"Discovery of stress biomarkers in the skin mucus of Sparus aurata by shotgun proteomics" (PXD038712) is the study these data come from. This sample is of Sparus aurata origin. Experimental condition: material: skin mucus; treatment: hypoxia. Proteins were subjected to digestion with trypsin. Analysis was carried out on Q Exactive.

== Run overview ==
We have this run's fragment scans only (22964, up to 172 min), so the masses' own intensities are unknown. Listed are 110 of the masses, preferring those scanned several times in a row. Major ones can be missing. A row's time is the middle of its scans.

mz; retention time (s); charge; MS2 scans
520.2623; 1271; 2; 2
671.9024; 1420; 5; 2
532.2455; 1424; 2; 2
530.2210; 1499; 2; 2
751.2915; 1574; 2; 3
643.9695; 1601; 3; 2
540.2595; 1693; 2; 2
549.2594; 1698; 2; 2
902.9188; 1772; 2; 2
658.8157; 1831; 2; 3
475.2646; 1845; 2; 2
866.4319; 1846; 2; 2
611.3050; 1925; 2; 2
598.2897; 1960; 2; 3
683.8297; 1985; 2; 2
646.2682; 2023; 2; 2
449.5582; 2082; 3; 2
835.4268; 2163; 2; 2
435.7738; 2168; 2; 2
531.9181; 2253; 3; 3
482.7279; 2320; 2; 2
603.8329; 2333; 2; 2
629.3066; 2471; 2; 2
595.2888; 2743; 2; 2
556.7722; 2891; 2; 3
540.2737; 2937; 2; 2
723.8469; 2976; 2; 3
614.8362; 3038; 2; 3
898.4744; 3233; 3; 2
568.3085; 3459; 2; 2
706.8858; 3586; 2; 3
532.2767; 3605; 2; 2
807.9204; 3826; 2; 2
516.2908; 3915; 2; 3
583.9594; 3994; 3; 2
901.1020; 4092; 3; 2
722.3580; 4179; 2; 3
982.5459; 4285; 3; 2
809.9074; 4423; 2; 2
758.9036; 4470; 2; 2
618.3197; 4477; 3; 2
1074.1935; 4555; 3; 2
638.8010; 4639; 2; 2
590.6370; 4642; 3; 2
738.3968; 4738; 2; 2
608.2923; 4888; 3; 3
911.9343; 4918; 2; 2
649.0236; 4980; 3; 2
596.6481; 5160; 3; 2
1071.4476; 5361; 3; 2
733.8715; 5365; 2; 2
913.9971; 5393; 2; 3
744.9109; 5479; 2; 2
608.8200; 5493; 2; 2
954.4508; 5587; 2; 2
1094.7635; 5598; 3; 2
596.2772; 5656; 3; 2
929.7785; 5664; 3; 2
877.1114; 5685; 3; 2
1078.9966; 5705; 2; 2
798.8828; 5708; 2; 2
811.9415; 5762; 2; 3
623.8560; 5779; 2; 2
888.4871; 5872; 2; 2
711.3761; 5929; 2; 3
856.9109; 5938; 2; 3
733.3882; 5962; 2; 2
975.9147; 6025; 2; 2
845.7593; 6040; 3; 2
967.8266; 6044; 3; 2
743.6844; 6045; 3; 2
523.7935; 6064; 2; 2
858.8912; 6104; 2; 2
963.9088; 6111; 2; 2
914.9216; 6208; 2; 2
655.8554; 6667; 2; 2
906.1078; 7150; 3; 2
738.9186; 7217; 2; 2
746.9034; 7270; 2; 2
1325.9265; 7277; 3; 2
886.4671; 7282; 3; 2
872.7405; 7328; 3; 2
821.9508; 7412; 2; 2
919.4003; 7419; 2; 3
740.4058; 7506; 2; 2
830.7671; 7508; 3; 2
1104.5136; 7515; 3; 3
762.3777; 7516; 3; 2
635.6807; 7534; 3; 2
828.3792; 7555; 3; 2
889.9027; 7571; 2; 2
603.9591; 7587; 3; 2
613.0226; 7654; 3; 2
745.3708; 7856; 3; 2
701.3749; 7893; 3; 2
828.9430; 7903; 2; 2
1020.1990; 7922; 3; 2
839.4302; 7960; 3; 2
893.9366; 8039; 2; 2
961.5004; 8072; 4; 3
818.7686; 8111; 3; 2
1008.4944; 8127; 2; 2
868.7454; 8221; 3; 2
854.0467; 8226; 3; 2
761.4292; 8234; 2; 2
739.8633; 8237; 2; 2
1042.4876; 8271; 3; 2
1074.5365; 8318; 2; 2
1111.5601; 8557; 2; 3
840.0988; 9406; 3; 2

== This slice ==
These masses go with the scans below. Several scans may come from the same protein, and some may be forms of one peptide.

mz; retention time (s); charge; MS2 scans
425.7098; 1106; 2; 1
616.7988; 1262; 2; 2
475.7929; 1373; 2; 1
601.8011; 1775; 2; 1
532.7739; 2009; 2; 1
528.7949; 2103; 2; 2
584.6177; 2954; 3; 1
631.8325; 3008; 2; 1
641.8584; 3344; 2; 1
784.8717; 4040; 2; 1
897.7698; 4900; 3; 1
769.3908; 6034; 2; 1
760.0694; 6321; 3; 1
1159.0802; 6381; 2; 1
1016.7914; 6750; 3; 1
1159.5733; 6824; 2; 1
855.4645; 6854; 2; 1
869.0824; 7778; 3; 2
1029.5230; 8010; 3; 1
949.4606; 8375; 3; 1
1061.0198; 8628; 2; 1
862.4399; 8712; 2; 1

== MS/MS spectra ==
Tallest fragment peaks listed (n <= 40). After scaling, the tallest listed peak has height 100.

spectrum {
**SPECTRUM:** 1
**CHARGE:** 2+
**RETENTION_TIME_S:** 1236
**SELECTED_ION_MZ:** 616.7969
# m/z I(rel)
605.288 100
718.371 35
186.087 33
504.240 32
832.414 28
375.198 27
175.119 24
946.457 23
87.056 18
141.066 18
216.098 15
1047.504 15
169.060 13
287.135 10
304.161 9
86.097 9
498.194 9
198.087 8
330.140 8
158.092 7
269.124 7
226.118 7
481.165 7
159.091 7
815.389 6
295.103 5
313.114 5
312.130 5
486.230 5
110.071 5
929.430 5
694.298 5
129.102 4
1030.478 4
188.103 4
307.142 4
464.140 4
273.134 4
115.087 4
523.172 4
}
Suggested sequence: ANTNNLTEAER, 99%
Source protein: Envoplakin-like (LOC115575925, A0A671TZM8)
Labelled peaks:
86.097	Imm-L/I
87.056	Imm-N
158.092	a2
169.060	b2-NH3
175.119	y1
186.087	b2
188.103	int NT-CO
198.087	int NT-H2O
216.098	int NT
269.124	b3-H2O
287.135	b3
304.161	y2
312.130	int NTN-H2O
330.140	int NTN
375.198	y3
486.230	y4-H2O
498.194	b5-NH3
504.240	y4
605.288	y5
718.371	y6
815.389	y7-NH3
832.414	y7
929.430	b9
946.457	y8
1030.478	y9-NH3
1047.504	y9

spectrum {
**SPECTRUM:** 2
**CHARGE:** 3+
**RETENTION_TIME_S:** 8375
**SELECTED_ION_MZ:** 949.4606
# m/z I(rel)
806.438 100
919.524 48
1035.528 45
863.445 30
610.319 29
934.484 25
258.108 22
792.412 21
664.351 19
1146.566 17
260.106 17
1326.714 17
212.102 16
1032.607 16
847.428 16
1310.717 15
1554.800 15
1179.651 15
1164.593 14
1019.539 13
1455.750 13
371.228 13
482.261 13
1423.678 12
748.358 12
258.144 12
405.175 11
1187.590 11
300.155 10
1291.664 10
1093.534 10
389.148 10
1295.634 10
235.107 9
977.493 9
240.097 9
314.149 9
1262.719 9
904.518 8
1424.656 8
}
Suggested sequence: EKLSYVALDFEQEMQTAAQSSTLEK, 90%
Source protein: Actin, non-muscle 6.2 (LOC115581364, A0A671UDE5)
Labelled peaks:
258.144	b2
300.155	int ALD
371.228	b3
389.148	int QEM
405.175	int FEQ
664.351	y6
792.412	y7
863.445	y8
904.518	b8
934.484	y9
1019.539	b9
1035.528	y10
1146.566	y11-NH3
1423.678	y13

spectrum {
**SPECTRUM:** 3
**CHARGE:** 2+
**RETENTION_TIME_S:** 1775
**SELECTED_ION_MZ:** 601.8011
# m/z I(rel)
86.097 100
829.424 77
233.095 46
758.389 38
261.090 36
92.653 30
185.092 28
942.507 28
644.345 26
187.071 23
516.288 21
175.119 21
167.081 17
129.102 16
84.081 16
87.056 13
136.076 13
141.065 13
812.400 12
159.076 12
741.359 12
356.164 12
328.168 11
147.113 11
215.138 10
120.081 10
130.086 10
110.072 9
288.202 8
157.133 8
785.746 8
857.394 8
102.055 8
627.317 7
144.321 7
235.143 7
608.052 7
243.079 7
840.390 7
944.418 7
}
Suggested sequence: EMIANQNNLR, 99%
Source protein: Leucine--tRNA ligase, cytoplasmic (LARS1, A0A671UWT6)
Labelled peaks:
86.097	Imm-L/I
87.056	Imm-N
102.055	a1
175.119	y1
233.095	a2
243.079	b2-H2O
261.090	b2
288.202	y2
356.164	b3-H2O
516.288	y4
627.317	y5-NH3
644.345	y5
741.359	y6-NH3
758.389	y6
812.400	y7-NH3
829.424	y7
942.507	y8

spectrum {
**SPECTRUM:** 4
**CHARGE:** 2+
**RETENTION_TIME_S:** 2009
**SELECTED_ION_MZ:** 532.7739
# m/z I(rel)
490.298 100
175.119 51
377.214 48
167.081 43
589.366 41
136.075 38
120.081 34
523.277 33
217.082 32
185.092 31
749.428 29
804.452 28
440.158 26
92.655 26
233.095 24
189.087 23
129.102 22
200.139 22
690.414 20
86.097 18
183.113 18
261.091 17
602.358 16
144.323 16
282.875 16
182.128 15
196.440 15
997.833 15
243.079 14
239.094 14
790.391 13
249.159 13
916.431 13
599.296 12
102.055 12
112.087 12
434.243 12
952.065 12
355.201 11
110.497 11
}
Suggested sequence: EMNTVITTR, 99%
Source protein: Envoplakin-like (LOC115575925, A0A671TZM8)
Labelled peaks:
86.097	Imm-L/I
102.055	a1
112.087	Imm-R-NH3
175.119	y1
233.095	a2
243.079	b2-H2O
261.091	b2
377.214	y3
490.298	y4
589.366	y5
690.414	y6
804.452	y7

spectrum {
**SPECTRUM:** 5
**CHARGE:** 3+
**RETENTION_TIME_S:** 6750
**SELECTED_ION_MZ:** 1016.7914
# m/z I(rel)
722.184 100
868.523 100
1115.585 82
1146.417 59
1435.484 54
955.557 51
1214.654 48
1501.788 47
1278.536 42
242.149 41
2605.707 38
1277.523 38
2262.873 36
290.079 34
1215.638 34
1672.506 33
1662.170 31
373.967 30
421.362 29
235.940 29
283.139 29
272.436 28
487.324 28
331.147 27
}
Suggested sequence: C(+57.02)C(+57.02)GDNDPIDVC(+57.02)EIGTQVC(+57.02)SPGQVIQVK, 90%
Source protein: inorganic diphosphatase (PPA2, A0A671X0U5)
Labelled peaks:
242.149	int IQ
283.139	int PGQ
290.079	int C(+57.02)E
487.324	y4
722.184	b6
868.523	y8
955.557	y9
1115.585	y10
1146.417	b10
1214.654	y11
1435.484	b12

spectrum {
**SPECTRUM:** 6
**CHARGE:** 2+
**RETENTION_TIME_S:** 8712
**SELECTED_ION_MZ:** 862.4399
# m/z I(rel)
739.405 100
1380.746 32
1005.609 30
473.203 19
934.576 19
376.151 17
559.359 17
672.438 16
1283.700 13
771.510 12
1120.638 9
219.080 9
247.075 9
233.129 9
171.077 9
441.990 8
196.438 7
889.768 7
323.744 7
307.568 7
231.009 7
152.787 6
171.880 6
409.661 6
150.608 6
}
Suggested sequence: DMPPYDAYVLGLITR, 99%
Source protein: Envoplakin-like (LOC115575925, A0A671TZM8)
Labelled peaks:
219.080	a2
247.075	b2
376.151	int PYD
473.203	int PPYD
559.359	y5
672.438	y6
739.405	y13++
771.510	y7
934.576	y8
1005.609	y9
1120.638	y10
1283.700	y11
1380.746	y12

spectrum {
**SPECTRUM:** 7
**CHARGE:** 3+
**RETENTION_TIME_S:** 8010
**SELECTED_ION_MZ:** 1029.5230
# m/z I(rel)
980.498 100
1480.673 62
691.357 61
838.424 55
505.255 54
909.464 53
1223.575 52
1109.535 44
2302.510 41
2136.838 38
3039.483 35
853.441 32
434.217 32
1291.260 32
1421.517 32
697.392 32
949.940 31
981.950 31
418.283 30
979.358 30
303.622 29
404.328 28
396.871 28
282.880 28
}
Suggested sequence: LVNPIQGSTLDQVQLEQNEAAFSVAVC(+57.02)R, 90%
Source protein: Splicing factor 3B subunit 3 (SF3B3, A0A671VBP0)
Labelled peaks:
434.217	y3
505.255	y4
691.357	y6
838.424	y7
909.464	y8
980.498	y9
1109.535	y10
1223.575	y11
1480.673	y13

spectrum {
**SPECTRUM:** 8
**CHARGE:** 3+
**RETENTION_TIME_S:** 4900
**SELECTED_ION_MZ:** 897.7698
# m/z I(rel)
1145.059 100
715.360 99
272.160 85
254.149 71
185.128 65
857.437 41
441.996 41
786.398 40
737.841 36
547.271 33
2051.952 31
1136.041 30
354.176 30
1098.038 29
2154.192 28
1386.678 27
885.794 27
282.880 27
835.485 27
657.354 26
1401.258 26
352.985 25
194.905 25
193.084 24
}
Suggested sequence: no confident match

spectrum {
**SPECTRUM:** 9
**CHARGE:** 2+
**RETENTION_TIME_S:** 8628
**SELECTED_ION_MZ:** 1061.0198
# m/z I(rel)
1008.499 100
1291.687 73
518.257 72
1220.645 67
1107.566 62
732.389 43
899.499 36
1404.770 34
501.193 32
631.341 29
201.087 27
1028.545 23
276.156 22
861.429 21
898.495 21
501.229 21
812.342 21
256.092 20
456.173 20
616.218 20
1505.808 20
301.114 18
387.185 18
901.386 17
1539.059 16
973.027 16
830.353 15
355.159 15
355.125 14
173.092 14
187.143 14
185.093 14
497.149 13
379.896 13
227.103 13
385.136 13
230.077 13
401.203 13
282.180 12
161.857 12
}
Suggested sequence: AEDNADTLALVFETLNQEK, 99%
Source protein: DNA sliding clamp PCNA (PCNA, A0A0E3EKM2)
Labelled peaks:
173.092	a2
201.087	b2
230.077	int DN
276.156	y2
301.114	int DNA
387.185	y3-NH3
401.203	int ADTL
501.193	b5
501.229	y4-NH3
518.257	y4
616.218	b6
631.341	y5
732.389	y6
812.342	b8-H2O
830.353	b8
861.429	y7
901.386	b9
1008.499	y8
1107.566	y9
1220.645	y10
1291.687	y11
1404.770	y12
1505.808	y13

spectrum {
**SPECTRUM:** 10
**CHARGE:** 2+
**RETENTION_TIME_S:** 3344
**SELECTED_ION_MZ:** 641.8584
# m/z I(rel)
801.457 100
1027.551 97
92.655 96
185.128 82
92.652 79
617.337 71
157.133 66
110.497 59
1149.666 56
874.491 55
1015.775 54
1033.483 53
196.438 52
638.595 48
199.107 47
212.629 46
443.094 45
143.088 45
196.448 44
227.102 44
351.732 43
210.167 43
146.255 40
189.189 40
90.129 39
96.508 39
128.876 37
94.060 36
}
Suggested sequence: ALAPELAQSNIR, 90%
Source protein: Dehydrogenase/reductase (SDR family) member 4 (dhrs4, A0A671UR37)
Labelled peaks:
157.133	a2
185.128	b2
617.337	y5
801.457	y7
1027.551	y9

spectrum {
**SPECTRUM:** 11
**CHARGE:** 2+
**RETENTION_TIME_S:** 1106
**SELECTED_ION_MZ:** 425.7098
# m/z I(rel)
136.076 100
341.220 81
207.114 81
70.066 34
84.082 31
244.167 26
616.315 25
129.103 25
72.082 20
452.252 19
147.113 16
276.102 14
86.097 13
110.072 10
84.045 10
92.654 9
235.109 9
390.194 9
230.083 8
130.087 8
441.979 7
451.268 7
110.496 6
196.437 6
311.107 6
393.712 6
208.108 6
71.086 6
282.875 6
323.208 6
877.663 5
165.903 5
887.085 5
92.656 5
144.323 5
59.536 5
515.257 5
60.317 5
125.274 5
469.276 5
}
Suggested sequence: AYM(+15.99)QPPK, 99%
Source protein: Leucine--tRNA ligase, cytoplasmic (LARS1, A0A671UWT6)
Labelled peaks:
70.066	Imm-P
84.045	Imm-Q-NH3
84.082	Imm-K-NH3
129.103	y1-H2O
130.087	y1-NH3
136.076	Imm-Y
147.113	y1
207.114	a2
235.109	b2
244.167	y2
276.102	int M(+15.99)Q
311.107	int YM(+15.99)
323.208	y3-H2O
341.220	y3
390.194	y6++
393.712	prec-CH4SO++
451.268	y4-H2O
452.252	y4-NH3
469.276	y4
616.315	y5

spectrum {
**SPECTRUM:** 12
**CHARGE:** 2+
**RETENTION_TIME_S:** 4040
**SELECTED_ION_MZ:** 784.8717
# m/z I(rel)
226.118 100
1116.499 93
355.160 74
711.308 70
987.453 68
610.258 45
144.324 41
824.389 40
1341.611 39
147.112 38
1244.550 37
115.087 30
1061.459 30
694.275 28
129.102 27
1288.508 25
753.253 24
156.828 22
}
Suggested sequence: LNPQEYLTSTSC(+57.02)R, 99%
Source protein: SWI/SNF related, matrix associated, actin dependent regulator of chromatin subfamily c member 2 (smarcc1a, A0A671UVZ3)
Labelled peaks:
226.118	int PQ
355.160	int PQE
610.258	y5
694.275	y6-NH3
711.308	y6
824.389	y7
987.453	y8
1116.499	y9
1244.550	y10
1341.611	y11

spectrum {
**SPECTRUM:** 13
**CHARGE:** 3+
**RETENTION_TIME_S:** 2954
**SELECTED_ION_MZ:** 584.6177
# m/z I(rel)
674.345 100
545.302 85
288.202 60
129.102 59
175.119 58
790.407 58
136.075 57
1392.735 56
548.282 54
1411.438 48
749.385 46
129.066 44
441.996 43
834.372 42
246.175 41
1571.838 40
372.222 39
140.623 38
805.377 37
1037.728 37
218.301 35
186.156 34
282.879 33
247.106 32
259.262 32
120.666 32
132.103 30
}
Suggested sequence: IYRDLEQC(+57.02)EEQIR, 99%
Source protein: Envoplakin-like (LOC115575925, A0A671TZM8)
Labelled peaks:
136.075	Imm-Y
175.119	y1
288.202	y2
545.302	y4
548.282	b4
674.345	y5
790.407	b6
834.372	y6

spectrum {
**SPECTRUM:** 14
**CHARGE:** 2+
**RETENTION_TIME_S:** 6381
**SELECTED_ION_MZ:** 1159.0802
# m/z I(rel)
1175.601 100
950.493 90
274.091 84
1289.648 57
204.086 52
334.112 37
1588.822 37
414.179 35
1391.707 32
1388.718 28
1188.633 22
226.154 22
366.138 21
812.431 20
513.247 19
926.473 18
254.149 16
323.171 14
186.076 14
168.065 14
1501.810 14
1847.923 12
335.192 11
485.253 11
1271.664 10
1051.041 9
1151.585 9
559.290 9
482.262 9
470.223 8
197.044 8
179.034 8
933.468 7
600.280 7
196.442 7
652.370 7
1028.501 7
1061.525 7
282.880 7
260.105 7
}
Suggested sequence: SEPGVC(+57.02)VSLVNPQPSNGLFSTK, 99%
Source protein: Leucine--tRNA ligase, cytoplasmic (LARS1, A0A671UWT6)
Labelled peaks:
254.149	int PGV
260.105	int VC(+57.02)
323.171	int PQP
335.192	y3
414.179	int PGVC(+57.02)
470.223	b5
482.262	y4
513.247	int PGVC(+57.02)V
600.280	int PGVC(+57.02)VS
652.370	y6
933.468	y9-NH3
950.493	y9
1028.501	b10
1051.041	y20++
1061.525	y10-NH3
1175.601	y11
1289.648	y12
1388.718	y13
1501.810	y14
1588.822	y15
1847.923	y17

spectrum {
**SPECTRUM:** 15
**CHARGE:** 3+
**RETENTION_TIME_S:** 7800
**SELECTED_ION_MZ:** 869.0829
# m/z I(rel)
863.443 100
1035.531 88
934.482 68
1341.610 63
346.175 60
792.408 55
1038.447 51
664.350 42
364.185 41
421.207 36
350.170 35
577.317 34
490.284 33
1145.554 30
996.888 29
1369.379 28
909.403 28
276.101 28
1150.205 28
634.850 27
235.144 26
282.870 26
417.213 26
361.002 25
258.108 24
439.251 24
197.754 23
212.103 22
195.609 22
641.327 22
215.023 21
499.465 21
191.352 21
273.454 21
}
Compared with scan 2, this peptide measures about 241.13 Da lighter. Recurring here: scan 2's y6, y7, y8, y9 and y10.
Suggested sequence: LSYVALDFEQEM(+15.99)QTAAQSSTLEK, 90%
Source protein: Actin, non-muscle 6.2 (LOC115581364, A0A671UDE5)
Labelled peaks:
258.108	int EQ
276.101	int M(+15.99)Q
346.175	b3-H2O
350.170	int SYV
364.185	b3
421.207	int SYVA
490.284	y4
577.317	y5
664.350	y6
792.408	y7
863.443	y8
934.482	y9
1035.531	y10

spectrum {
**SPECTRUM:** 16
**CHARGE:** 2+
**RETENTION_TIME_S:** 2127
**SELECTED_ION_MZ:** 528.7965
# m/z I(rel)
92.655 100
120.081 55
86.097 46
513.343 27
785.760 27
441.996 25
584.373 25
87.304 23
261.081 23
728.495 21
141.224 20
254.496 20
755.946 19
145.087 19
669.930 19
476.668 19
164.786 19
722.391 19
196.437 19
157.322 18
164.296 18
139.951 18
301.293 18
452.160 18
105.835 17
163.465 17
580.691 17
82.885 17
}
Suggested sequence: VNC(+57.02)VAPGVIK, 60%
Source protein: Dehydrogenase/reductase (SDR family) member 4 (dhrs4, A0A671UR37), if the peptide is right
Labelled peaks:
86.097	Imm-L/I
513.343	y5
584.373	y6

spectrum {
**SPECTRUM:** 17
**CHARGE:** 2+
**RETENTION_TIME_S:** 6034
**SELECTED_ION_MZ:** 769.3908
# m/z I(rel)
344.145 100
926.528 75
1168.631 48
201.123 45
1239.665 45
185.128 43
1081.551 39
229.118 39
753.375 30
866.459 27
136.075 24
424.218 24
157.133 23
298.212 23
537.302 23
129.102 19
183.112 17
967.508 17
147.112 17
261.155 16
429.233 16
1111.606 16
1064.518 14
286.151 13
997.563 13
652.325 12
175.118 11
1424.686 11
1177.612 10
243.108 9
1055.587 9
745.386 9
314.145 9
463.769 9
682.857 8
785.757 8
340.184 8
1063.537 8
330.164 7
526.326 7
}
Suggested sequence: IDDINTLTDLYNK, 99%
Source protein: Envoplakin-like (LOC115575925, A0A671TZM8)
Labelled peaks:
129.102	y1-H2O
136.075	Imm-Y
147.112	y1
201.123	a2
229.118	b2
261.155	y2
330.164	int LTD
344.145	b3
424.218	y3
537.302	y4
652.325	y5
753.375	y6
866.459	y7
967.508	y8
1063.537	y9-H2O
1064.518	y9-NH3
1081.551	y9
1177.612	y10-NH3
1424.686	y12
Another precursor seems to contribute: ALIAGGGAPEIELAVR, charge 2, m/z 768.94; its peaks: y1 175.118, b2 185.128, b3 298.212, y8 926.528, y9 997.563, y11 1111.606, y12 1168.631, y13 1239.665

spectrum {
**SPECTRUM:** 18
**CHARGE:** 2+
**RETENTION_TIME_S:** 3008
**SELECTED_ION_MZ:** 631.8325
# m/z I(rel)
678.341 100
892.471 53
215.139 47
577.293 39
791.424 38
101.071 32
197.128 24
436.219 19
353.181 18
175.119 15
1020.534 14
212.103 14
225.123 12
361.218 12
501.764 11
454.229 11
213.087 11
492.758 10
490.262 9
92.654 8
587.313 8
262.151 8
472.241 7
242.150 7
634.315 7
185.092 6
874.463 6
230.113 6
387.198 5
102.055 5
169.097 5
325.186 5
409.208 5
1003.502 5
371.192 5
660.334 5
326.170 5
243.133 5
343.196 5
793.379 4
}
Suggested sequence: ELQTLTSEVSR, 99%
Source protein: Envoplakin-like (LOC115575925, A0A671TZM8)
Labelled peaks:
101.071	Imm-Q
102.055	a1
175.119	y1
212.103	int QT-H2O
215.139	a2
225.123	b2-H2O
230.113	int QT
242.150	int LQ
243.133	b2
262.151	y2
343.196	a3
353.181	b3-H2O
361.218	y3
371.192	b3
454.229	b4-H2O
472.241	b4
490.262	y4
501.764	y9-H2O++
577.293	y5
660.334	y6-H2O
678.341	y6
791.424	y7
874.463	y8-H2O
892.471	y8
1003.502	y9-NH3
1020.534	y9

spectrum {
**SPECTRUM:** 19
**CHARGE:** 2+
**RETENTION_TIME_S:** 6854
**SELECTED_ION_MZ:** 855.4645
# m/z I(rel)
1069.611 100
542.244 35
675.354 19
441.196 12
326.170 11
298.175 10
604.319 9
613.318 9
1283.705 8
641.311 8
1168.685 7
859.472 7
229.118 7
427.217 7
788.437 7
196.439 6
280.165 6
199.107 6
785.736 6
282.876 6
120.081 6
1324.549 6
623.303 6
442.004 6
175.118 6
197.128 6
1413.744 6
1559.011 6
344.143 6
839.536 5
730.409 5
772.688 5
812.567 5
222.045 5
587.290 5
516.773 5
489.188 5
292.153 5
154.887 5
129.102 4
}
Suggested sequence: TPVEDVPLAIAPFQGR, 99%
Source protein: Splicing factor 3B subunit 3 (SF3B3, A0A671VBP0)
Labelled peaks:
120.081	Imm-F
175.118	y1
197.128	int PV
199.107	b2
229.118	int VE
280.165	b3-H2O
298.175	b3
326.170	int PVE
344.143	int VED
427.217	b4
441.196	int PVED
542.244	b5
587.290	y5-NH3
604.319	y5
613.318	a6
623.303	b6-H2O
641.311	b6
675.354	y6
788.437	y7
859.472	y8
1069.611	y10
1168.685	y11
1283.705	y12

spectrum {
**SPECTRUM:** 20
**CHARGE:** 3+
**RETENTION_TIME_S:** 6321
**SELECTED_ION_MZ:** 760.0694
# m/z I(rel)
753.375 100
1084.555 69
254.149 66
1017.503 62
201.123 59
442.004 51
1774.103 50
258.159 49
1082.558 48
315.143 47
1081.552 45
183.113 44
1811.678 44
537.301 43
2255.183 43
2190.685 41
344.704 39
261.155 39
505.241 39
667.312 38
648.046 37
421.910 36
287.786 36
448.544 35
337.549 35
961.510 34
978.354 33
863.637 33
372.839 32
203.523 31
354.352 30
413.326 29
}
Against scan 17, this peptide measures about 740.42 Da heavier. Shared peaks include that scan's y2, y4, y6 and y9. Moved by the same mass: scan 17's b3 to 1084.555 (b10 here).
Suggested sequence: LSAINNKIDDINTLTDLYNK, 90%
Source protein: Envoplakin-like (LOC115575925, A0A671TZM8)
Labelled peaks:
183.113	b2-H2O
201.123	b2
254.149	b3-H2O
261.155	y2
537.301	y4
753.375	y6
1081.552	y9
1082.558	y9 isotope
1084.555	b10

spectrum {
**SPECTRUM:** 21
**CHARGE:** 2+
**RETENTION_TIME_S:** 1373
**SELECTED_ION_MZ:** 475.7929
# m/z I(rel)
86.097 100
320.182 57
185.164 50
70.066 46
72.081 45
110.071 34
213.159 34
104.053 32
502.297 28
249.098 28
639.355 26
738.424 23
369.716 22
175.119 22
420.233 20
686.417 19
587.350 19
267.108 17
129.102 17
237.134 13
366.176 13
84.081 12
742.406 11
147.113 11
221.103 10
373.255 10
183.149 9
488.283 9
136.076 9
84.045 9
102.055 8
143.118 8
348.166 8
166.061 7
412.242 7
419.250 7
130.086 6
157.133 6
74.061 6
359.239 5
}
Suggested sequence: IVVHEVVR, 99%
Source protein: Envoplakin-like (LOC115575925, A0A671TZM8)
Labelled peaks:
72.081	Imm-V
84.045	Imm-E-H2O
86.097	Imm-L/I
102.055	Imm-E
110.071	Imm-H
175.119	y1
185.164	a2
213.159	b2
237.134	int VH
249.098	int HE-H2O
267.108	int HE
320.182	y5++
348.166	int VHE-H2O
366.176	int VHE
369.716	y6++
373.255	y3
419.250	y7++
502.297	y4
639.355	y5
738.424	y6

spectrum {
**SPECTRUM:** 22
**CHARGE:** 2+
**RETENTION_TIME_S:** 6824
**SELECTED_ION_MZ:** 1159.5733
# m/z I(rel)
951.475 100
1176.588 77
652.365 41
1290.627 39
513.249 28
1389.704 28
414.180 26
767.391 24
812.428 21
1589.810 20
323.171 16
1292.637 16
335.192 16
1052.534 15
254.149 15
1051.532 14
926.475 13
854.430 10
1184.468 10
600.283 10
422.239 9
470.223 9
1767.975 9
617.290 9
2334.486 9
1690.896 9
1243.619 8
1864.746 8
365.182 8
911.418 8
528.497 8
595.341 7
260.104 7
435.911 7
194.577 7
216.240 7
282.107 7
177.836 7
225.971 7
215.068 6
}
Relative to scan 14, the neutral mass is about 0.99 Da heavier. Shared peaks include scan 14's b5, y3 and y6. Moved by the same mass: scan 14's y9 to 951.475, y11 to 1176.588, y12 to 1290.627, y13 to 1389.704, y15 to 1589.810.
Suggested sequence: SEPGVC(+57.02)VSLVNPQPSN(+0.98)GLFSTK, 99%
Source protein: Leucine--tRNA ligase, cytoplasmic (LARS1, A0A671UWT6)
Labelled peaks:
254.149	int PGV
260.104	int VC(+57.02)
323.171	int PQP
335.192	y3
414.180	int PGVC(+57.02)
470.223	b5
513.249	int PGVC(+57.02)V
595.341	y5
600.283	int PGVC(+57.02)VS
617.290	int PSN(+0.98)GLF
652.365	y6
767.391	y7
854.430	y8
911.418	b9-H2O
951.475	y9
1051.532	y20++
1176.588	y11
1290.627	y12
1389.704	y13
1589.810	y15

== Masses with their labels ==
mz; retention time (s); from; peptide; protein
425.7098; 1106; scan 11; AYM(+15.99)QPPK; LARS1
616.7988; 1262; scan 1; ANTNNLTEAER; Envoplakin-like (A0A671TZM8)
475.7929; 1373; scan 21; IVVHEVVR; Envoplakin-like (A0A671TZM8)
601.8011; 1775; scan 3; EMIANQNNLR; LARS1
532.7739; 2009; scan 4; EMNTVITTR; Envoplakin-like (A0A671TZM8)
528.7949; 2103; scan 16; VNC(+57.02)VAPGVIK (uncertain); dhrs4, if the peptide is right
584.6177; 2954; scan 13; IYRDLEQC(+57.02)EEQIR; Envoplakin-like (A0A671TZM8)
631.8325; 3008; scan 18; ELQTLTSEVSR; Envoplakin-like (A0A671TZM8)
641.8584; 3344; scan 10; ALAPELAQSNIR; dhrs4
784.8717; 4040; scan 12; LNPQEYLTSTSC(+57.02)R; smarcc1a
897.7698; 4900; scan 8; not assigned; -
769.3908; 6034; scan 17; IDDINTLTDLYNK; Envoplakin-like (A0A671TZM8)
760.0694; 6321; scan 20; LSAINNKIDDINTLTDLYNK; Envoplakin-like (A0A671TZM8)
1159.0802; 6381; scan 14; SEPGVC(+57.02)VSLVNPQPSNGLFSTK; LARS1
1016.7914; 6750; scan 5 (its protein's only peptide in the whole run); C(+57.02)C(+57.02)GDNDPIDVC(+57.02)EIGTQVC(+57.02)SPGQVIQVK; PPA2 (rests on one peptide)
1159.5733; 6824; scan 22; SEPGVC(+57.02)VSLVNPQPSN(+0.98)GLFSTK; LARS1
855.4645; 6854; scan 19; TPVEDVPLAIAPFQGR; SF3B3
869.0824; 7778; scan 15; LSYVALDFEQEM(+15.99)QTAAQSSTLEK; Actin, non-muscle 6.2 (A0A671UDE5)
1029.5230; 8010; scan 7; LVNPIQGSTLDQVQLEQNEAAFSVAVC(+57.02)R; SF3B3
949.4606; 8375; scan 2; EKLSYVALDFEQEMQTAAQSSTLEK; Actin, non-muscle 6.2 (A0A671UDE5)
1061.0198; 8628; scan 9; AEDNADTLALVFETLNQEK; PCNA
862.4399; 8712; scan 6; DMPPYDAYVLGLITR; Envoplakin-like (A0A671TZM8)

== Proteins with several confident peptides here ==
- Scans 1, 4, 6, 13, 17, 18, 20 and 21: 8 peptides of Envoplakin-like (LOC115575925, A0A671TZM8). These scans cover residues 105-115, 208-220, 284-303, 909-917, 948-958, 1049-1056 and 1368-1382 of its 1709 residues.
- Scans 2 and 15: 2 peptides of Actin, non-muscle 6.2 (LOC115581364, A0A671UDE5). These scans cover residues 214-238 of its 408 residues.
- Scans 3, 11, 14 and 22: 3 peptides of Leucine--tRNA ligase, cytoplasmic (LARS1, A0A671UWT6). These scans cover residues 786-795, 925-931 and 1073-1094 of its 1186 residues.
- Scans 7 and 19: 2 peptides of Splicing factor 3B subunit 3 (SF3B3, A0A671VBP0). These scans cover residues 868-895 and 943-958 of its 1217 residues.